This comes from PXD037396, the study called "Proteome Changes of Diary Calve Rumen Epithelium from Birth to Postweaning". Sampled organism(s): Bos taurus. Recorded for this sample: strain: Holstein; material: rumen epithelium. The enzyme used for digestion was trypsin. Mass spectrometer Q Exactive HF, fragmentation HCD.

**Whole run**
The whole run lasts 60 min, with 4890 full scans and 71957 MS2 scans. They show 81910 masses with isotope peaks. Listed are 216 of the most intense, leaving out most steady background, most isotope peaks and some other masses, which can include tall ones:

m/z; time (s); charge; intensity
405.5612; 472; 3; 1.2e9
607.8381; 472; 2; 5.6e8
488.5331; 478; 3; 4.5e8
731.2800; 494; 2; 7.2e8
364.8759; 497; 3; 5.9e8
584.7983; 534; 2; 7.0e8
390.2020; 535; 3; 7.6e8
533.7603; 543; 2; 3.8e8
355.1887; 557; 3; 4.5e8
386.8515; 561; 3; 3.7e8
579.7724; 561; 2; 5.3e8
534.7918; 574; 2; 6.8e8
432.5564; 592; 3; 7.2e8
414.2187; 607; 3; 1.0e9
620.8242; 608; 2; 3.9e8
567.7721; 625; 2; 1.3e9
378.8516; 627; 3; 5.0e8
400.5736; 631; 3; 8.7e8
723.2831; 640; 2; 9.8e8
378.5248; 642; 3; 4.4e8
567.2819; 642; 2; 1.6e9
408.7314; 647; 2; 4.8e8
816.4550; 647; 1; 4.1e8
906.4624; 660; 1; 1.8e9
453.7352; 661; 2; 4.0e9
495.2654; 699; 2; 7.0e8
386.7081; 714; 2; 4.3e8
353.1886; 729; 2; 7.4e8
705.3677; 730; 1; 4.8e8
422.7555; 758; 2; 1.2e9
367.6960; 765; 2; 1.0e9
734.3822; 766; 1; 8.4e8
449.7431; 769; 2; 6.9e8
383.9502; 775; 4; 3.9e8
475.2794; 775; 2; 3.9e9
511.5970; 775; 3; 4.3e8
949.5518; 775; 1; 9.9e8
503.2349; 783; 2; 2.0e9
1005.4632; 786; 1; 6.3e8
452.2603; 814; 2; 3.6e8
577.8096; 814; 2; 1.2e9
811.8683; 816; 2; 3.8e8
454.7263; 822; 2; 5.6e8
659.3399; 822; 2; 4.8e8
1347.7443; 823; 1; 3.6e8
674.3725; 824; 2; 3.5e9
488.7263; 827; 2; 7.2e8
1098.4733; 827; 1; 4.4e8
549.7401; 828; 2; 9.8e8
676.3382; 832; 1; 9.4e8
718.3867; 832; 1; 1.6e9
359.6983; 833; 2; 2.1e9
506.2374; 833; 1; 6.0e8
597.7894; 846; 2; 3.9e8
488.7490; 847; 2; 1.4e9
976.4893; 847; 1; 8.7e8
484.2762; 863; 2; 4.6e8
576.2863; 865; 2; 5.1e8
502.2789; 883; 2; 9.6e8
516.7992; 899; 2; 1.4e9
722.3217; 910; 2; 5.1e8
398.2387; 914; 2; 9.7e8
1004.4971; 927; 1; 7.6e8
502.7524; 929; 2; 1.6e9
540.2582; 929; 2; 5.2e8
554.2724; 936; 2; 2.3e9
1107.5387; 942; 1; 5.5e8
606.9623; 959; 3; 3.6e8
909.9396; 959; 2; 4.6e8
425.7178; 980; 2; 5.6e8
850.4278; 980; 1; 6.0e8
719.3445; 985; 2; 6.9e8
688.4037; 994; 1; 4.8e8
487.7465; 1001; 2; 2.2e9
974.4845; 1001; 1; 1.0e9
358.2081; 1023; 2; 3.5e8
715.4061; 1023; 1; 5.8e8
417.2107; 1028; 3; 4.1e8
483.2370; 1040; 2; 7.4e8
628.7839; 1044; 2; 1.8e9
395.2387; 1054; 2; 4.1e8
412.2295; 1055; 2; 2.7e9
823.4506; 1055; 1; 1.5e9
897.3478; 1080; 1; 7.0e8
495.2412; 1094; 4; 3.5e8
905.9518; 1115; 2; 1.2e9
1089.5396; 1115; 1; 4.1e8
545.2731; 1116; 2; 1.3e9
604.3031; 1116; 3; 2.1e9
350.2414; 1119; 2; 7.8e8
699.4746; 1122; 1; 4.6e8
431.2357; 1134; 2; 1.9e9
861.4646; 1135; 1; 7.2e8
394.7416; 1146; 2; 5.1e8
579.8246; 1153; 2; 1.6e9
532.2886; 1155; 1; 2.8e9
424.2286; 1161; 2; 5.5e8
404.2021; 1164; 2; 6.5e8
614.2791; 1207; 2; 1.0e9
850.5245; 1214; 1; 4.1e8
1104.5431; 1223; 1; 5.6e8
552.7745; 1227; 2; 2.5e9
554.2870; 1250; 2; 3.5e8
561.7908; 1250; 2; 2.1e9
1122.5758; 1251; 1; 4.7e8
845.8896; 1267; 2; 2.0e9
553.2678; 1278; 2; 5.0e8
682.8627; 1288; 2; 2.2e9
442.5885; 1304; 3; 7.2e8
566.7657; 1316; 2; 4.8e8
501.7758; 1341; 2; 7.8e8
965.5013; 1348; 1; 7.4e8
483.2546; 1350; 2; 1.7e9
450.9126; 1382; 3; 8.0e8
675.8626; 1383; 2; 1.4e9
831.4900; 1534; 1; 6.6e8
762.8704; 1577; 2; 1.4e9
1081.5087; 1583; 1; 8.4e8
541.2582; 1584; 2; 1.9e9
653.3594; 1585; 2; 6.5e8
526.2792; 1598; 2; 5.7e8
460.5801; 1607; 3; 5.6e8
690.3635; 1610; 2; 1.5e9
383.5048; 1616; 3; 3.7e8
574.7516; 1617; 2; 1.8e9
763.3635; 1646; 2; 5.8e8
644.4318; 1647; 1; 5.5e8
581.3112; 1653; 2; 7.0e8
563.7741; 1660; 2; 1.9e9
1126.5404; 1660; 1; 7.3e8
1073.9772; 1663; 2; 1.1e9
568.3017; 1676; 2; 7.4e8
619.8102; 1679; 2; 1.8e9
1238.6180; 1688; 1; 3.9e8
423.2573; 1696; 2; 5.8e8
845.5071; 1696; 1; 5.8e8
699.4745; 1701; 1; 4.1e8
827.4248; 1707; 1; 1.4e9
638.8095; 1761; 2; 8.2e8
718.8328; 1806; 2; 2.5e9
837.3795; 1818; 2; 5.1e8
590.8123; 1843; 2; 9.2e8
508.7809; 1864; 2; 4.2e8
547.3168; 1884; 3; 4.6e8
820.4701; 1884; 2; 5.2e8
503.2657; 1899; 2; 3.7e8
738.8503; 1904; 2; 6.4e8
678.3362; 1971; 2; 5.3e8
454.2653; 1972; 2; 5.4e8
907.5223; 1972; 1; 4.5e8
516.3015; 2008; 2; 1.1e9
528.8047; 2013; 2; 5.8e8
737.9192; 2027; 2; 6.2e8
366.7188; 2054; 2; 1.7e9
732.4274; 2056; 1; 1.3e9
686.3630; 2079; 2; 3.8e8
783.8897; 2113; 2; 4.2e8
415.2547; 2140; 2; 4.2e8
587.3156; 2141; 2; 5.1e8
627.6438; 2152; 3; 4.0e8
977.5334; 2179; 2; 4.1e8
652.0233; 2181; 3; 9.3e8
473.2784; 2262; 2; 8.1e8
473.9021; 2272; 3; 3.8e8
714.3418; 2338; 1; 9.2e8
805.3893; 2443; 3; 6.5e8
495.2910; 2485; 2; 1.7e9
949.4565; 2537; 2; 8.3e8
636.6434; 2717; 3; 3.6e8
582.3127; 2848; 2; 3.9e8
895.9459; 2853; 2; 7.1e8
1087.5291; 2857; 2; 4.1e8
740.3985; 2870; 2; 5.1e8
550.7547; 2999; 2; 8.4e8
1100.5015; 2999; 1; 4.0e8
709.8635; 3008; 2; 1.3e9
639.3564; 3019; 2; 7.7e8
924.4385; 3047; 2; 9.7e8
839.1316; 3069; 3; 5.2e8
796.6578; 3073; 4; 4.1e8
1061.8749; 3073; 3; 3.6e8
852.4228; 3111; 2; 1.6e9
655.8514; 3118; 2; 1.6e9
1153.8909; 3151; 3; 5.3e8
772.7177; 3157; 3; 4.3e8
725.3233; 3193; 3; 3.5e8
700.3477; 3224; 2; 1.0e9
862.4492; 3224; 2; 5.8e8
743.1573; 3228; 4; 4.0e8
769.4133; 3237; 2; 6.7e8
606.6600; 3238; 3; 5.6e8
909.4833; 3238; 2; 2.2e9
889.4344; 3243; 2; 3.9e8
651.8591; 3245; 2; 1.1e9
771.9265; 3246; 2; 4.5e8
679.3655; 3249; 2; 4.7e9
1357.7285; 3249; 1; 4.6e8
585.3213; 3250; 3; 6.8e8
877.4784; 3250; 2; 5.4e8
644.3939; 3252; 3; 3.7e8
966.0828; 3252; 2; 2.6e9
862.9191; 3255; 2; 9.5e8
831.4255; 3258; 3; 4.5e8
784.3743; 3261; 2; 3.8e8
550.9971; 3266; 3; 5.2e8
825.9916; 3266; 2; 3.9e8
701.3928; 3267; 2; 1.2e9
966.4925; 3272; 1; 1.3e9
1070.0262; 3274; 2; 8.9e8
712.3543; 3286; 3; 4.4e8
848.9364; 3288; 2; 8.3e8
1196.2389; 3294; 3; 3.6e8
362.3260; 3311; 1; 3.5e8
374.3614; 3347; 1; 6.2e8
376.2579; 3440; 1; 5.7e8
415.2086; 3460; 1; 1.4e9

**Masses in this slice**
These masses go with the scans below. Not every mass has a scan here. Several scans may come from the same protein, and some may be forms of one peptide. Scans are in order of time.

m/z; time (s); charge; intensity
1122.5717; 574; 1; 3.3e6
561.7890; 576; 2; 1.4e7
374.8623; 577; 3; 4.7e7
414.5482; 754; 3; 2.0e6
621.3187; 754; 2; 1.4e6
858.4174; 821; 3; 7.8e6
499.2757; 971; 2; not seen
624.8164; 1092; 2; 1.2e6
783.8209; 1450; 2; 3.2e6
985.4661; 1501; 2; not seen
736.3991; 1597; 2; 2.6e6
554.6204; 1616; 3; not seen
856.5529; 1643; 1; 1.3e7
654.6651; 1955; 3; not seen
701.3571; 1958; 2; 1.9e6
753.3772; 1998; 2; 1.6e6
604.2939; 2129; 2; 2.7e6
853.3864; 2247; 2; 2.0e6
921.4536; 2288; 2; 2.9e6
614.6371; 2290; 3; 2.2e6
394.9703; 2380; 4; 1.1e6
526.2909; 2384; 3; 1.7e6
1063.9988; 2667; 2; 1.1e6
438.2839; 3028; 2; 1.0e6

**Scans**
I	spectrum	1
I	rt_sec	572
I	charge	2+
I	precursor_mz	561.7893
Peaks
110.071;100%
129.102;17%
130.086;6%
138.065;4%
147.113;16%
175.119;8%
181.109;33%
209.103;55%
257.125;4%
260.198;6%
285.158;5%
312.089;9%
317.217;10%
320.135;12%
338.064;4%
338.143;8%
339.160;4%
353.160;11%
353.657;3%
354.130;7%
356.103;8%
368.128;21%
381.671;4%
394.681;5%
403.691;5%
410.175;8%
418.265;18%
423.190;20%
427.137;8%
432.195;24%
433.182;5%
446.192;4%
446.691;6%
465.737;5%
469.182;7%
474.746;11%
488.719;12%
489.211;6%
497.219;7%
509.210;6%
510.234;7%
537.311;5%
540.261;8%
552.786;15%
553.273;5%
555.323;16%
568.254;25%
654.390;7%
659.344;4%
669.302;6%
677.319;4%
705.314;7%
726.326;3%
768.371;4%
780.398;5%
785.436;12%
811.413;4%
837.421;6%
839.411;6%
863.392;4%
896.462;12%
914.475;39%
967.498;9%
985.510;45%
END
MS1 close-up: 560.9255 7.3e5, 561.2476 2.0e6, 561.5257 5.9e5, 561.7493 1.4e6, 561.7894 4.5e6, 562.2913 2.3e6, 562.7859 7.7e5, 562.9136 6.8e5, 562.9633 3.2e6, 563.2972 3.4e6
Candidates: {"HAEMVHTGLK": 0.99}
Peak labels: 110.071 immonium H | 129.102 y1-H2O | 130.086 y1-NH3 | 147.113 y1 | 181.109 a2 | 209.103 b2 | 260.198 y2 | 317.217 y3 | 320.135 b3-H2O | 338.143 b3 | 353.160 b6²⁺ | 394.681 b7-H2O²⁺ | 403.691 b7²⁺ | 418.265 y4 | 423.190 b8-H2O²⁺ | 432.195 b8²⁺ | 469.182 b4 | 497.219 int EMVH | 537.311 y5-H2O | 540.261 a5 | 552.786 prec-H2O²⁺ | 553.273 prec-NH3²⁺ | 555.323 y5 | 568.254 b5 | 654.390 y6 | 677.319 a6 | 705.314 b6 | 785.436 y7 | 863.392 b8 | 896.462 y8-H2O | 914.475 y8 | 967.498 y9-H2O | 985.510 y9

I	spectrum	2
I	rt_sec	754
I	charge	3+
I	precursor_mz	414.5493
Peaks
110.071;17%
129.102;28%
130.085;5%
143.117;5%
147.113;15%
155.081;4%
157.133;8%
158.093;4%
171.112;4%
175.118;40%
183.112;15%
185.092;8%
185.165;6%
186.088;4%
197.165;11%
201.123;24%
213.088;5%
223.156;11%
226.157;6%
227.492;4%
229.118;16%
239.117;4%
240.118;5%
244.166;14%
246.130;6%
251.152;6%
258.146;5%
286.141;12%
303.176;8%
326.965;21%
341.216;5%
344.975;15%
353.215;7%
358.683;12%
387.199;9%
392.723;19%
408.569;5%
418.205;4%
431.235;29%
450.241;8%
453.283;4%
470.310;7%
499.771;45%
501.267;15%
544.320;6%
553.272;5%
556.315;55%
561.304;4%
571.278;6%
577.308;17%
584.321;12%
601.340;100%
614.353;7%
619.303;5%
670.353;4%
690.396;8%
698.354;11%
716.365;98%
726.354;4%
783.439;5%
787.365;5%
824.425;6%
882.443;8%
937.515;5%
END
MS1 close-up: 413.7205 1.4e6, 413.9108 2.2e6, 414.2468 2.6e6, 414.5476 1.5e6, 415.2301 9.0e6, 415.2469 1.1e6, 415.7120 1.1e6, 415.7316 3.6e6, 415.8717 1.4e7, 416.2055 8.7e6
Candidates: {"IANC(cam)IVHSAEK": 0.90}
Peak labels: 110.071 immonium H | 129.102 y1-H2O | 130.085 y1-NH3 | 147.113 y1 | 157.133 a2 | 258.146 y2-H2O | 286.141 y5²⁺ | 553.272 y5-H2O | 571.278 y5 | 670.353 y6 | 783.439 y7

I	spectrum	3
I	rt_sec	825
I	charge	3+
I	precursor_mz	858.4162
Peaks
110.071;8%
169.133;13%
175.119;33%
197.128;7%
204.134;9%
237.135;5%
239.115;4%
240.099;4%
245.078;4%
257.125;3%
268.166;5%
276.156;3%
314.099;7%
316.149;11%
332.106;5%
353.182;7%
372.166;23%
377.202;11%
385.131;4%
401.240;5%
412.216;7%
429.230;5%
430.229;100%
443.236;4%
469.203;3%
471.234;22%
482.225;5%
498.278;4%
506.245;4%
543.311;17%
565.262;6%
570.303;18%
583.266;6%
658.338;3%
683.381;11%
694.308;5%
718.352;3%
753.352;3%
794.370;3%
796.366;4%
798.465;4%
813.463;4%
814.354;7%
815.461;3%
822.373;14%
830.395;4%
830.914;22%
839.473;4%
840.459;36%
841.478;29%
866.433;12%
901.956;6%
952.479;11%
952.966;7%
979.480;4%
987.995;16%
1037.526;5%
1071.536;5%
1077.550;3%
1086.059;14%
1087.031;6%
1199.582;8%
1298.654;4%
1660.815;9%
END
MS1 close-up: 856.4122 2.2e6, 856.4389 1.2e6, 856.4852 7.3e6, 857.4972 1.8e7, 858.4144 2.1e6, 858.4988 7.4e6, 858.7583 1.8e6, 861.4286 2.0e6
Candidates: {"EDSAPVATAAPAGHVQQQQQQQQR": 0.99}
Peak labels: 110.071 immonium H | 175.119 y1 | 245.078 b2 | 268.166 int APV | 314.099 b3-H2O | 332.106 b3 | 385.131 b4-H2O | 718.352 y11²⁺ | 753.352 b8-H2O | 830.914 y14²⁺ | 866.433 y15²⁺ | 901.956 y16²⁺ | 952.479 y17²⁺ | 979.480 y18-NH3²⁺ | 987.995 y18²⁺ | 1037.526 y19²⁺ | 1071.536 y8 | 1077.550 y20-NH3²⁺ | 1086.059 y20²⁺ | 1199.582 y9 | 1298.654 y10 | 1660.815 y14

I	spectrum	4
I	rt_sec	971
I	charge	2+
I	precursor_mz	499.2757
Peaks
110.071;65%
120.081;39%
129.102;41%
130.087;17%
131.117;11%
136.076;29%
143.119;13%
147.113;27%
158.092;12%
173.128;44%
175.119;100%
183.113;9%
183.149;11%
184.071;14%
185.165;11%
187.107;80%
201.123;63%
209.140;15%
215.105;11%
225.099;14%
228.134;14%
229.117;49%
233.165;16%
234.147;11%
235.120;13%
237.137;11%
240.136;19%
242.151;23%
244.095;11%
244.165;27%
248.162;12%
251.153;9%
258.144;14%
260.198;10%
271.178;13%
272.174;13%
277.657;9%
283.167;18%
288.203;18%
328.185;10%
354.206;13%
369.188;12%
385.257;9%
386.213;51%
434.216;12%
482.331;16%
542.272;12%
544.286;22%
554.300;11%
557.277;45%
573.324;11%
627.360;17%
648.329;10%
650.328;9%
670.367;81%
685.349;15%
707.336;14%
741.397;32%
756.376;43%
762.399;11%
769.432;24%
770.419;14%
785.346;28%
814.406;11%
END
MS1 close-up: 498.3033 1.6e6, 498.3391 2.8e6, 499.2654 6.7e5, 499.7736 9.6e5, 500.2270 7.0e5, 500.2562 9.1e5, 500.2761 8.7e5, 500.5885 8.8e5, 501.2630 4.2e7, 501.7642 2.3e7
Candidates: {"DLVLSAHSR": 0.95}
Peak labels: 110.071 immonium H | 158.092 y1-NH3 | 175.119 y1 | 201.123 a2 | 229.117 b2 | 328.185 b3 | 557.277 y5 | 670.367 y6 | 769.432 y7

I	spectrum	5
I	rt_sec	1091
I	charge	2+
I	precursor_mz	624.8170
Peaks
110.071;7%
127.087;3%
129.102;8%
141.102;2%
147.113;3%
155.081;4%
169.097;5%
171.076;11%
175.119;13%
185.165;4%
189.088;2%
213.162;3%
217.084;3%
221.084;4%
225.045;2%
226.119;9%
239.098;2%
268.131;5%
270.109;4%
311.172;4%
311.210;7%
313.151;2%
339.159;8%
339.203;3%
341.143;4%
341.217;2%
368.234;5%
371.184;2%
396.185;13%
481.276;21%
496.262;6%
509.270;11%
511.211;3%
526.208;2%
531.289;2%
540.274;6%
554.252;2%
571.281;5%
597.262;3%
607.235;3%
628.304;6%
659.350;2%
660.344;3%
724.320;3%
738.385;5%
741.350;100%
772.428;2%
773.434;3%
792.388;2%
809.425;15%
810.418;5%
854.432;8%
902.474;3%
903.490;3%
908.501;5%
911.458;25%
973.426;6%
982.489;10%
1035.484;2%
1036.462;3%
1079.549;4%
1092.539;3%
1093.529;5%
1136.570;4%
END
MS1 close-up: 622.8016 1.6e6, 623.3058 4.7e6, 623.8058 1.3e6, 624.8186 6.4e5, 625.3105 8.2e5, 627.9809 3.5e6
Candidates: {"DGPAVALEPSHR": 0.90}
Peak labels: 110.071 immonium H | 175.119 y1 | 270.109 b3 | 313.151 a4 | 341.143 b4 | 496.262 y4 | 738.385 y6 | 792.388 y7-NH3 | 809.425 y7 | 908.501 y8

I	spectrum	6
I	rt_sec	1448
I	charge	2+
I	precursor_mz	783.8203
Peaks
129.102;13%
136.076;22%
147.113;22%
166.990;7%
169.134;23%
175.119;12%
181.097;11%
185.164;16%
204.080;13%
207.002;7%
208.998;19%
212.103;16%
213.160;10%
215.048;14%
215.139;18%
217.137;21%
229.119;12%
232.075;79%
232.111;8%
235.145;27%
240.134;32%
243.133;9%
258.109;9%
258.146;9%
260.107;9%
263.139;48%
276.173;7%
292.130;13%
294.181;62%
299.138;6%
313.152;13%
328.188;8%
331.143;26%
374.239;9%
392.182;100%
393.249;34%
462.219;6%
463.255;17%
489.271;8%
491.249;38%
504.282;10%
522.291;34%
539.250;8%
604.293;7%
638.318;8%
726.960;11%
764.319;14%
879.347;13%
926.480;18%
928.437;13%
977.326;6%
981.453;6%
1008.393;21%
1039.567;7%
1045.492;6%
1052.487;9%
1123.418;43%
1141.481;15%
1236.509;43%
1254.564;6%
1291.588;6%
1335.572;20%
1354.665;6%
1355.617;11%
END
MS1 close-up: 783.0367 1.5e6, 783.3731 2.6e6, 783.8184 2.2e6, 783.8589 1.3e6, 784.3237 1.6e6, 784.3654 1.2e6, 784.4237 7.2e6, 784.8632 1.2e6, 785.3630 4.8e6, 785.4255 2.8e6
Candidates: {"AC(cam)VLDEDC(cam)DDNLK": 0.99}
Peak labels: 129.102 y1-H2O | 147.113 y1 | 204.080 a2 | 232.075 b2 | 328.188 int VLD | 331.143 b3 | 374.239 y3 | 489.271 y4 | 604.293 y5 | 764.319 y6 | 879.347 y7 | 1008.393 y8 | 1123.418 y9 | 1236.509 y10 | 1335.572 y11

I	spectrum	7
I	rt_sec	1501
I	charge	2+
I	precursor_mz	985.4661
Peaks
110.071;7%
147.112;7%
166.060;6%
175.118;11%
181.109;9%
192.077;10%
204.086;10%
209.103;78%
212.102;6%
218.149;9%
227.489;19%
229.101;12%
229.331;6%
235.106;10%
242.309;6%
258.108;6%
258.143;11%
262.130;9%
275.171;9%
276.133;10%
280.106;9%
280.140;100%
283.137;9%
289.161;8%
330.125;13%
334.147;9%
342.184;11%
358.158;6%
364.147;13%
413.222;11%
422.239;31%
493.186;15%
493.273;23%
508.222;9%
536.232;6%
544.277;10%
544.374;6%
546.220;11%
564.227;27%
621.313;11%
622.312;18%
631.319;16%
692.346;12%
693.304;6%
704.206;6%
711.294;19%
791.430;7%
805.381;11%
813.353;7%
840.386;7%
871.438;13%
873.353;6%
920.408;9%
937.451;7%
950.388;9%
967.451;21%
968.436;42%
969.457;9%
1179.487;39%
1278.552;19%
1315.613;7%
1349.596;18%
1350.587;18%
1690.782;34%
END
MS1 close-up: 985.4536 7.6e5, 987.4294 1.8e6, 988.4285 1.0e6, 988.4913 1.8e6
Candidates: {"AHAPMIAVGSDDSSPNAMAK": 0.90}
Peak labels: 110.071 immonium H | 147.112 y1 | 181.109 a2 | 209.103 b2 | 212.102 int PN | 218.149 y2 | 229.101 int PM | 262.130 b3-H2O | 280.140 b3 | 283.137 int PNA | 342.184 int PMI | 413.222 int APMI | 621.313 b6 | 631.319 y6 | 692.346 b7 | 791.430 b8 | 805.381 y8 | 920.408 y9 | 1179.487 y12 | 1278.552 y13 | 1349.596 y14 | 1690.782 y17

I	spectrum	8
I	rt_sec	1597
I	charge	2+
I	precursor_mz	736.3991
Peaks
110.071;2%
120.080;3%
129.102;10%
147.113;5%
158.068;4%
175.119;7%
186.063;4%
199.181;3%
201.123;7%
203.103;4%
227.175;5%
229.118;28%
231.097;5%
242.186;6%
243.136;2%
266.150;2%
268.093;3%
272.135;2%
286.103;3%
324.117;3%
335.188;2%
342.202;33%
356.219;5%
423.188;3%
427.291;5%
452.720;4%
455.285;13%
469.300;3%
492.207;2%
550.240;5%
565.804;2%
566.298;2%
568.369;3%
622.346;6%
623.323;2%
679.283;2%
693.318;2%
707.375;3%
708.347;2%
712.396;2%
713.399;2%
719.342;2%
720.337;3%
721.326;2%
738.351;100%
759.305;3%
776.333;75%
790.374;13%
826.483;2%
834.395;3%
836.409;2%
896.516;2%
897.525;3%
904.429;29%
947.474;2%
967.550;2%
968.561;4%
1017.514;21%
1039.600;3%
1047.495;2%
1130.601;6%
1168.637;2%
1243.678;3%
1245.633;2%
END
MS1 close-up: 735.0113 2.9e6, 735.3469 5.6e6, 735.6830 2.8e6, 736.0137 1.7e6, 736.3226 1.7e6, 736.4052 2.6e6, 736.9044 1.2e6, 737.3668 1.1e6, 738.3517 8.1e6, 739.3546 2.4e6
Candidates: {"VELLLKPESQC(cam)R": 0.99}
Peak labels: 175.119 y1 | 199.181 int LL-CO | 201.123 a2 | 227.175 int LL | 229.118 b2 | 242.186 int LK | 243.136 int EL | 342.202 b3 | 356.219 int ELL | 427.291 a4 | 452.720 y7²⁺ | 455.285 b4 | 469.300 int ELLL | 550.240 y4 | 565.804 y9²⁺ | 568.369 b5 | 622.346 y10²⁺ | 679.283 y5 | 759.305 y6-NH3 | 776.333 y6 | 904.429 y7 | 1017.514 y8 | 1130.601 y9 | 1243.678 y10

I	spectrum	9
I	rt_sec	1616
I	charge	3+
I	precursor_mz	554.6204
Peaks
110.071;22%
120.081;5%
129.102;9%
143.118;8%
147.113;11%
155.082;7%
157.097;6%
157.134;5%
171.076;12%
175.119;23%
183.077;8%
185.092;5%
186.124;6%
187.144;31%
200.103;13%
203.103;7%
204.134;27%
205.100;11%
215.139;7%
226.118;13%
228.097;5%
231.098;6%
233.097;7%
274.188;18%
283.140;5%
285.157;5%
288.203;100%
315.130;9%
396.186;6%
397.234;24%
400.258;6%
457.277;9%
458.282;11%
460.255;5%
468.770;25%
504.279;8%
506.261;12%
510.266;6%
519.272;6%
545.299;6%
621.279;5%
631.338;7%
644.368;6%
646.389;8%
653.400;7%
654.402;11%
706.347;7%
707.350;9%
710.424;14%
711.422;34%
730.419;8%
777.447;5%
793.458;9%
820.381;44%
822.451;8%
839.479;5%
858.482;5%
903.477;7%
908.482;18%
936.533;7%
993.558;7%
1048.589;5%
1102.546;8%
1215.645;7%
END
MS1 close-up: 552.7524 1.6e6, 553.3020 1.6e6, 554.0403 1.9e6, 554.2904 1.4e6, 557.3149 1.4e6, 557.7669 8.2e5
Candidates: {"TITMLDEQGEQLKR": 0.90}
Peak labels: 175.119 y1 | 187.144 a2 | 215.139 b2 | 730.419 y6 | 858.482 y7 | 1102.546 y9 | 1215.645 y10

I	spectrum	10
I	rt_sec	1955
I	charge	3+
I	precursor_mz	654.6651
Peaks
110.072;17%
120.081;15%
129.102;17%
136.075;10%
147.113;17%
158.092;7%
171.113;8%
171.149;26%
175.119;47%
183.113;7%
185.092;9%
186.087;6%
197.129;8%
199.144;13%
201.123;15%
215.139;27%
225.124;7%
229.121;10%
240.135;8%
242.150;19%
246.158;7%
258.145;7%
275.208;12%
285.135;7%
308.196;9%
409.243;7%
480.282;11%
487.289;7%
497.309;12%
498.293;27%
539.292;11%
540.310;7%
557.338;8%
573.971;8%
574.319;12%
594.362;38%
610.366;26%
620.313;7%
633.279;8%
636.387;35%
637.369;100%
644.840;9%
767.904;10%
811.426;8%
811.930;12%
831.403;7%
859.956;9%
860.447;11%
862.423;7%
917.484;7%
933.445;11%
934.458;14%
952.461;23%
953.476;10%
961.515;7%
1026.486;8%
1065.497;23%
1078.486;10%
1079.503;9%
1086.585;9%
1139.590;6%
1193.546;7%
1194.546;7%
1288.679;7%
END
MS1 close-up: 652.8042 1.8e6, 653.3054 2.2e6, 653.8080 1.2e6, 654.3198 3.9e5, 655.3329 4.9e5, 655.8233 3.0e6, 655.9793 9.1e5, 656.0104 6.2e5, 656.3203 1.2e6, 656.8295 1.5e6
Candidates: {"VVAEGFDSAN(deam)GINISPDKK": 0.70, "VVAEGFDSANGIN(deam)ISPDKK": 0.10}
These differ only in where the modification sits.
Peak labels (top candidate): 120.081 immonium F | 129.102 y1-H2O | 147.113 y1 | 171.149 a2 | 199.144 b2 | 275.208 y2 | 487.289 y4 | 574.319 y5 | 1086.585 y10

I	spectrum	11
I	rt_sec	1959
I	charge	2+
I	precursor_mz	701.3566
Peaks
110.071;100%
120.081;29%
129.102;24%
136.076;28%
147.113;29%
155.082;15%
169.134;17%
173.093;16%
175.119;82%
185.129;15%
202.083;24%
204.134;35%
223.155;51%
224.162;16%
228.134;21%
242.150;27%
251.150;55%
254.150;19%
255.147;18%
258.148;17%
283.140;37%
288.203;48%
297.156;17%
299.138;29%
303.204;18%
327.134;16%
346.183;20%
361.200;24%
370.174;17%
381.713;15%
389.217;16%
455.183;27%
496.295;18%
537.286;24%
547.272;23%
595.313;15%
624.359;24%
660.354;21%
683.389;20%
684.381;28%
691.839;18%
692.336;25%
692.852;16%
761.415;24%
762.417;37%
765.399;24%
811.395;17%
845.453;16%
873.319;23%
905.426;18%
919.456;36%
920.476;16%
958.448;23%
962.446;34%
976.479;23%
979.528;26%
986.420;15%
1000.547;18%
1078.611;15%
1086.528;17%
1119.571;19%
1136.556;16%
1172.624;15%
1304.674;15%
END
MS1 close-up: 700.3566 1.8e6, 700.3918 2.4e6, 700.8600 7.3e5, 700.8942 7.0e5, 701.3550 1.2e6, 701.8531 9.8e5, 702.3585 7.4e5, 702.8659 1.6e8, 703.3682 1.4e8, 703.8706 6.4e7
Candidates: {"PGQSIC(cam)VIDEVGK": 0.99}
Peak labels: 129.102 y1-H2O | 147.113 y1 | 155.082 b2 | 204.134 y2 | 255.147 a3 | 283.140 b3 | 303.204 y3 | 370.174 b4 | 547.272 y5 | 660.354 y6 | 692.852 prec-NH3²⁺ | 919.456 y8 | 1119.571 y10

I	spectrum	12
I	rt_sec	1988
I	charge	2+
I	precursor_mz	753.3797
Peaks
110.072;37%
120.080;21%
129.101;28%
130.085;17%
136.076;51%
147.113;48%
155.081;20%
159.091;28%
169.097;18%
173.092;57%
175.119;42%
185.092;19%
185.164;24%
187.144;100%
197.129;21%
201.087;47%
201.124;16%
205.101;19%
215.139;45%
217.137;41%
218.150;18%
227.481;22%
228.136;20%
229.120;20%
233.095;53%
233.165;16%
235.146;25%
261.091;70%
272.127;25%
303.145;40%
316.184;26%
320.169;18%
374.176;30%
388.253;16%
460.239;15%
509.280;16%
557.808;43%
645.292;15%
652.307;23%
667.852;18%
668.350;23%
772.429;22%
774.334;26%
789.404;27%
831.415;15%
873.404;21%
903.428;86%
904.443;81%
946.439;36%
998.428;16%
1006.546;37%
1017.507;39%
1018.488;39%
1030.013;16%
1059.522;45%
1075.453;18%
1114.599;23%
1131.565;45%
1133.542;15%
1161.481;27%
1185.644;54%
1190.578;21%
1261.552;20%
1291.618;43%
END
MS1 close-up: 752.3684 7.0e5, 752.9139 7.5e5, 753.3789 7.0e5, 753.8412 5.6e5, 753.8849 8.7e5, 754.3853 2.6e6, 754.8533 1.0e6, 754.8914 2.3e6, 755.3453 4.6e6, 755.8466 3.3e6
Candidates: {"TITMLDEQGEQLK": 0.99}
Peak labels: 129.101 y1-H2O | 130.085 y1-NH3 | 147.113 y1 | 187.144 a2 | 197.129 b2-H2O | 215.139 b2 | 316.184 b3 | 388.253 y3 | 831.415 y7 | 946.439 y8 | 1059.522 y9 | 1190.578 y10 | 1291.618 y11

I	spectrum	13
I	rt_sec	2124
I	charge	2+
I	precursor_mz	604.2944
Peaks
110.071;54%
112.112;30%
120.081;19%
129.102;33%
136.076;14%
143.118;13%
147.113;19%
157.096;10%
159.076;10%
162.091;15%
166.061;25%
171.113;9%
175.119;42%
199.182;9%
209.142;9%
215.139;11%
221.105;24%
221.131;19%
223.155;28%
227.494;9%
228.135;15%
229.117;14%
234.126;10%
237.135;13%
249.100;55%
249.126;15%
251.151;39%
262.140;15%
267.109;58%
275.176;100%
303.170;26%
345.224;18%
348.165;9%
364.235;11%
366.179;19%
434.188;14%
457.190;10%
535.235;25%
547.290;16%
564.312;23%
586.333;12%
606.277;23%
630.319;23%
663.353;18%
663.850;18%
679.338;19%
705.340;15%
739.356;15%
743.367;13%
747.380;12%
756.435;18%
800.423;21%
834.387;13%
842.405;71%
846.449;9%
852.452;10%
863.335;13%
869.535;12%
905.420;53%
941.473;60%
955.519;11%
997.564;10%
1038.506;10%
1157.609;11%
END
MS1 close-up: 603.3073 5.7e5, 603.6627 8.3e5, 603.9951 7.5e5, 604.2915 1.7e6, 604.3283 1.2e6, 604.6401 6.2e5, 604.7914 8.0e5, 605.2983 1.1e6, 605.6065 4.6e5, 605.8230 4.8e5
Candidates: {"EHVYDLFER": 0.99}
Peak labels: 110.071 immonium H | 120.081 immonium F | 136.076 immonium Y | 175.119 y1 | 249.100 b2-H2O | 267.109 b2 | 348.165 b3-H2O | 366.179 b3 | 547.290 y4-NH3 | 564.312 y4 | 679.338 y5 | 842.405 y6 | 941.473 y7

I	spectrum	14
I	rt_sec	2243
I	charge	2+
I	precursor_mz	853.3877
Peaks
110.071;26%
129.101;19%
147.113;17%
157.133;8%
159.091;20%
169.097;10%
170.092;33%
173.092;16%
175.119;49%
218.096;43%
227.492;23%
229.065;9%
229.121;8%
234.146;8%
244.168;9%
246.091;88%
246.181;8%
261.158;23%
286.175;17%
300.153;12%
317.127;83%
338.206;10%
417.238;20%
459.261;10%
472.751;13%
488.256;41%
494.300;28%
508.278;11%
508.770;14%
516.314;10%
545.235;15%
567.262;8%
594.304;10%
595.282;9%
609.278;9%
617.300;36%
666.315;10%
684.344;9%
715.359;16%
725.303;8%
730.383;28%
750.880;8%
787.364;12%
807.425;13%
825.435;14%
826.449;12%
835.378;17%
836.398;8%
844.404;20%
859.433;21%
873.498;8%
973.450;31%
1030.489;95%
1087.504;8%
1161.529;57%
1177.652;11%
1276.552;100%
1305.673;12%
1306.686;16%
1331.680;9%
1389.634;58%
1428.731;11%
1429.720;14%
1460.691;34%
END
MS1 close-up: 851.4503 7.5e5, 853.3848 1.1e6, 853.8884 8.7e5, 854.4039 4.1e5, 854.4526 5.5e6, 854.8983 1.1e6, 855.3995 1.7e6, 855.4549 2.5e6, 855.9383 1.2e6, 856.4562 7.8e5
Candidates: {"NMALDMGNEIEAQNR": 0.99}
Peak labels: 175.119 y1 | 218.096 a2 | 229.065 b2-NH3 | 246.091 b2 | 300.153 int ALD | 317.127 b3 | 488.256 y4 | 545.235 b5 | 617.300 y5 | 730.383 y6 | 787.364 y14-H2O²⁺ | 859.433 y7 | 973.450 y8 | 1030.489 y9 | 1161.529 y10 | 1276.552 y11 | 1389.634 y12 | 1460.691 y13

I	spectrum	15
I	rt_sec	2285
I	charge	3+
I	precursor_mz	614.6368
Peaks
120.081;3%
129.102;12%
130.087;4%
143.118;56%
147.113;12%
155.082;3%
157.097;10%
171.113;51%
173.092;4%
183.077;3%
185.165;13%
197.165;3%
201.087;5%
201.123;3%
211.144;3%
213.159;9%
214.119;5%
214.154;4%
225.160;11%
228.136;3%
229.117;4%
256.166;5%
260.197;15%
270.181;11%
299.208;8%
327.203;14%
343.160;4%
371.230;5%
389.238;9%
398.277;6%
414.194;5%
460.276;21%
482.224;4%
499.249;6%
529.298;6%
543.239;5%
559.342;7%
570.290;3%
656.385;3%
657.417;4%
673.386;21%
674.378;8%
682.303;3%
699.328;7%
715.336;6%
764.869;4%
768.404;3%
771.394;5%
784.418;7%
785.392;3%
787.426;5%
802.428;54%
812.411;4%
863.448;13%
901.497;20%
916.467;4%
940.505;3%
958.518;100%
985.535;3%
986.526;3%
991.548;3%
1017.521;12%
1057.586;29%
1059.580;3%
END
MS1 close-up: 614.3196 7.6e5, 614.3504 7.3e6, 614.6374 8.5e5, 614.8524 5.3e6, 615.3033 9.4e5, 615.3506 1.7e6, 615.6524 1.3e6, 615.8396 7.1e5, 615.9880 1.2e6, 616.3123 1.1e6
Candidates: {"EALVDC(cam)YKPTEEFIK": 0.85}
Peak labels: 120.081 immonium F | 129.102 y1-H2O | 130.087 y1-NH3 | 147.113 y1 | 173.092 a2 | 183.077 b2-H2O | 201.087 b2 | 260.197 y2 | 715.336 y11²⁺ | 764.869 y12²⁺ | 812.411 y13-H2O²⁺ | 863.448 y7 | 991.548 y8
Looks chimeric with: GIVGVENVAELK, 2+, precursor 614.35. Ions: 171.113 b2 | 270.181 b3 | 327.203 b4 | 389.238 y3 | 460.276 y4 | 559.342 y5 | 673.386 y6 | 802.428 y7 | 901.497 y8 | 958.518 y9 | 1057.586 y10

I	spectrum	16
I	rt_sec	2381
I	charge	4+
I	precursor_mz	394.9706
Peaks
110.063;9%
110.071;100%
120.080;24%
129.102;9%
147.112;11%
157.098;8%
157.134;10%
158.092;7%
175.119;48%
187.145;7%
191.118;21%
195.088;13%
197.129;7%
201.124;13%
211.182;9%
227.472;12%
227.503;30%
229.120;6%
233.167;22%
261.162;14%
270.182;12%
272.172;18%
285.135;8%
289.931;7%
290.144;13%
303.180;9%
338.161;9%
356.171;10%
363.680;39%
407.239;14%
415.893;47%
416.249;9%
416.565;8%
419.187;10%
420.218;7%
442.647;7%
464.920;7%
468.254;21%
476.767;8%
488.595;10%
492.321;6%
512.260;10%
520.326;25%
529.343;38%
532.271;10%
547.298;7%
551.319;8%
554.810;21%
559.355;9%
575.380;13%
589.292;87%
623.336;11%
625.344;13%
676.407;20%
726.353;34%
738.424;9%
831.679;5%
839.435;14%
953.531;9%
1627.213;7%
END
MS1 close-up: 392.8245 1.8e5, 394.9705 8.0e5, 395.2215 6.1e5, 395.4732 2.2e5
Candidates: {"LAFHGVLLHGLEDR": 0.99}
Peak labels: 110.071 immonium H | 120.080 immonium F | 129.102 int GV-CO | 157.098 int GV | 157.134 a2 | 158.092 y1-NH3 | 175.119 y1 | 195.088 int HG | 270.182 int GVL | 285.135 int FH | 290.144 y2 | 356.171 int AFH | 363.680 y6²⁺ | 407.239 int HGVL | 415.893 y11³⁺ | 419.187 y3 | 420.218 y7²⁺ | 464.920 y12³⁺ | 468.254 b13³⁺ | 476.767 y8²⁺ | 488.595 y13³⁺ | 532.271 y4 | 554.810 y10²⁺ | 589.292 y5 | 623.336 y11²⁺ | 625.344 b6 | 726.353 y6 | 738.424 b7 | 839.435 y7

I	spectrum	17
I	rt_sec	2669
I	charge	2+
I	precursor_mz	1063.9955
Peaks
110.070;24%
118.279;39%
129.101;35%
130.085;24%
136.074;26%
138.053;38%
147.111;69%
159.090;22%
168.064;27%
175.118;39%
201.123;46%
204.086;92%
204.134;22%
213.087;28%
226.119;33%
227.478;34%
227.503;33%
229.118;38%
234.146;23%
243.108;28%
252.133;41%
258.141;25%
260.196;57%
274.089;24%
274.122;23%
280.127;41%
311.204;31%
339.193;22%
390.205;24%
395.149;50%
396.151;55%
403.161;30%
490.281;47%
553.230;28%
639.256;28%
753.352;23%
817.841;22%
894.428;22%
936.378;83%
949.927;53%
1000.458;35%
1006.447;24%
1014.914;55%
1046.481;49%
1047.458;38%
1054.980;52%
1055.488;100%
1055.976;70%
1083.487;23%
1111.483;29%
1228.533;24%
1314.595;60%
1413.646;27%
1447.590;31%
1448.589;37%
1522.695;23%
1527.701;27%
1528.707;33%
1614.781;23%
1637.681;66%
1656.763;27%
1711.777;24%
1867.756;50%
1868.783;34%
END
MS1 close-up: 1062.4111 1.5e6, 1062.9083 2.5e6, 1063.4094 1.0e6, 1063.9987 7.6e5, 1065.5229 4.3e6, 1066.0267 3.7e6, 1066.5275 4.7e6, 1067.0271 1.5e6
Candidates: {"VENQENVSNLMIEDTELK + a sodium ion in place of a proton (+21.982 Da) (site open)": 0.40}
Peak labels: 129.101 y1-H2O | 130.085 y1-NH3 | 147.111 y1 | 201.123 a2 | 229.118 b2 | 260.196 y2 | 396.151 int MIE(na) | 490.281 y4 | 949.927 y16²⁺ | 1000.458 y8 | 1054.980 prec-H2O²⁺ | 1055.488 prec-NH3²⁺ | 1314.595 y11 | 1522.695 b13 | 1527.701 y13 | 1528.707 y13 iso1 | 1637.681 b14 | 1656.763 y14 | 1867.756 b16

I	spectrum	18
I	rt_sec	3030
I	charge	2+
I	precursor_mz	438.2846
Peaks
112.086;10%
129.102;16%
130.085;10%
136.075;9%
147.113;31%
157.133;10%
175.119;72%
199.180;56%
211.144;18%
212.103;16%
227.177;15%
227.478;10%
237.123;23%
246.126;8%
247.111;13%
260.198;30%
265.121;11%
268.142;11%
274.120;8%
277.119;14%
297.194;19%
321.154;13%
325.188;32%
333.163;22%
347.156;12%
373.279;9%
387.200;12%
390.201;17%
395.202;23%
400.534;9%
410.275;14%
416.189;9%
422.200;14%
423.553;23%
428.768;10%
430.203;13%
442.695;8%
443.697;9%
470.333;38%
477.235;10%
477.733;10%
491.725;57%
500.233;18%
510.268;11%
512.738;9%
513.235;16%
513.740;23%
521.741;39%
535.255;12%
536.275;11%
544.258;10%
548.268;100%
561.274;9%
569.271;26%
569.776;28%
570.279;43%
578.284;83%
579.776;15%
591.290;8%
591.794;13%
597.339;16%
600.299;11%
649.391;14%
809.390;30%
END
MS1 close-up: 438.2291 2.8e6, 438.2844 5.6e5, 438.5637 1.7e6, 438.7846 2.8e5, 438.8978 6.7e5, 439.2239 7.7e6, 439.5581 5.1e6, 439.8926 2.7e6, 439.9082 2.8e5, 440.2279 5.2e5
Candidates: {"LIEFLLK": 0.90}
Peak labels: 129.102 y1-H2O | 130.085 y1-NH3 | 147.113 y1 | 199.180 a2 | 227.177 b2 | 260.198 y2 | 373.279 y3 | 649.391 y5

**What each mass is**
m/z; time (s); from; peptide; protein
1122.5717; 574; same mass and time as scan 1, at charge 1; HAEMVHTGLK; CAP1
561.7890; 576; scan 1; HAEMVHTGLK; CAP1
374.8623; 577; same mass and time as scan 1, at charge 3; HAEMVHTGLK; CAP1
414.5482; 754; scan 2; IANC(cam)IVHSAEK; PPP6R3
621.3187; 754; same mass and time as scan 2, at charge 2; IANC(cam)IVHSAEK; PPP6R3
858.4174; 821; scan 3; EDSAPVATAAPAGHVQQQQQQQQR; PPP1R14C
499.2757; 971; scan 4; DLVLSAHSR; SART3
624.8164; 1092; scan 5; DGPAVALEPSHR; CCDC9
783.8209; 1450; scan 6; AC(cam)VLDEDC(cam)DDNLK; WFDC2
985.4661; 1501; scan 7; AHAPMIAVGSDDSSPNAMAK; SEH1L
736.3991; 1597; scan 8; VELLLKPESQC(cam)R; PAICS
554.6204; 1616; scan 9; TITMLDEQGEQLKR; SNAP23
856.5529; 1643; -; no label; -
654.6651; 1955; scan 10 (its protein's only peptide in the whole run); VVAEGFDSAN(deam)GINISPDKK (site uncertain); PON2 (rests on one peptide)
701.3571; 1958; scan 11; PGQSIC(cam)VIDEVGK; NTPCR
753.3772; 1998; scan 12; TITMLDEQGEQLK; SNAP23
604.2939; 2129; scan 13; EHVYDLFER; SART3
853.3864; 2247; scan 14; NMALDMGNEIEAQNR; SNAP23
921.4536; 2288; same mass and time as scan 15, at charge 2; EALVDC(cam)YKPTEEFIK; PPP1R14C
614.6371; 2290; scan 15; EALVDC(cam)YKPTEEFIK; PPP1R14C
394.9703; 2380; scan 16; LAFHGVLLHGLEDR; EEFSEC
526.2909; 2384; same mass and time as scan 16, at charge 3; LAFHGVLLHGLEDR; EEFSEC
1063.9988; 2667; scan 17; VENQENVSNLMIEDTELK, carrying a sodium ion in place of a proton (+21.982 Da) at an undetermined site (only a guess); CAP1, if the peptide is right
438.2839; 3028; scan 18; LIEFLLK; PPP6R3

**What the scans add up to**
- Scans 2 and 18: 2 peptides of Protein phosphatase 6 regulatory subunit 3 (PPP6R3, A0A3Q1MMR9). These scans cover residues 44-50 and 464-474 of its 879 residues.
- Scans 3 and 15: 2 peptides of Protein phosphatase 1 regulatory subunit 14 (PPP1R14C, Q0VCI8). These scans cover residues 45-68 and 134-148 of its 168 residues.
- Scans 4 and 13: 2 peptides of Spliceosome associated factor 3, U4/U6 recycling protein (SART3, A0ABI0NTJ2). These scans cover residues 167-175 and 362-370 of its 965 residues.
- Scans 9, 12 and 14: 3 peptides of Synaptosomal-associated protein (SNAP23, A0ABZ3NNG4). These scans cover residues 41-54 and 179-193 of its 222 residues.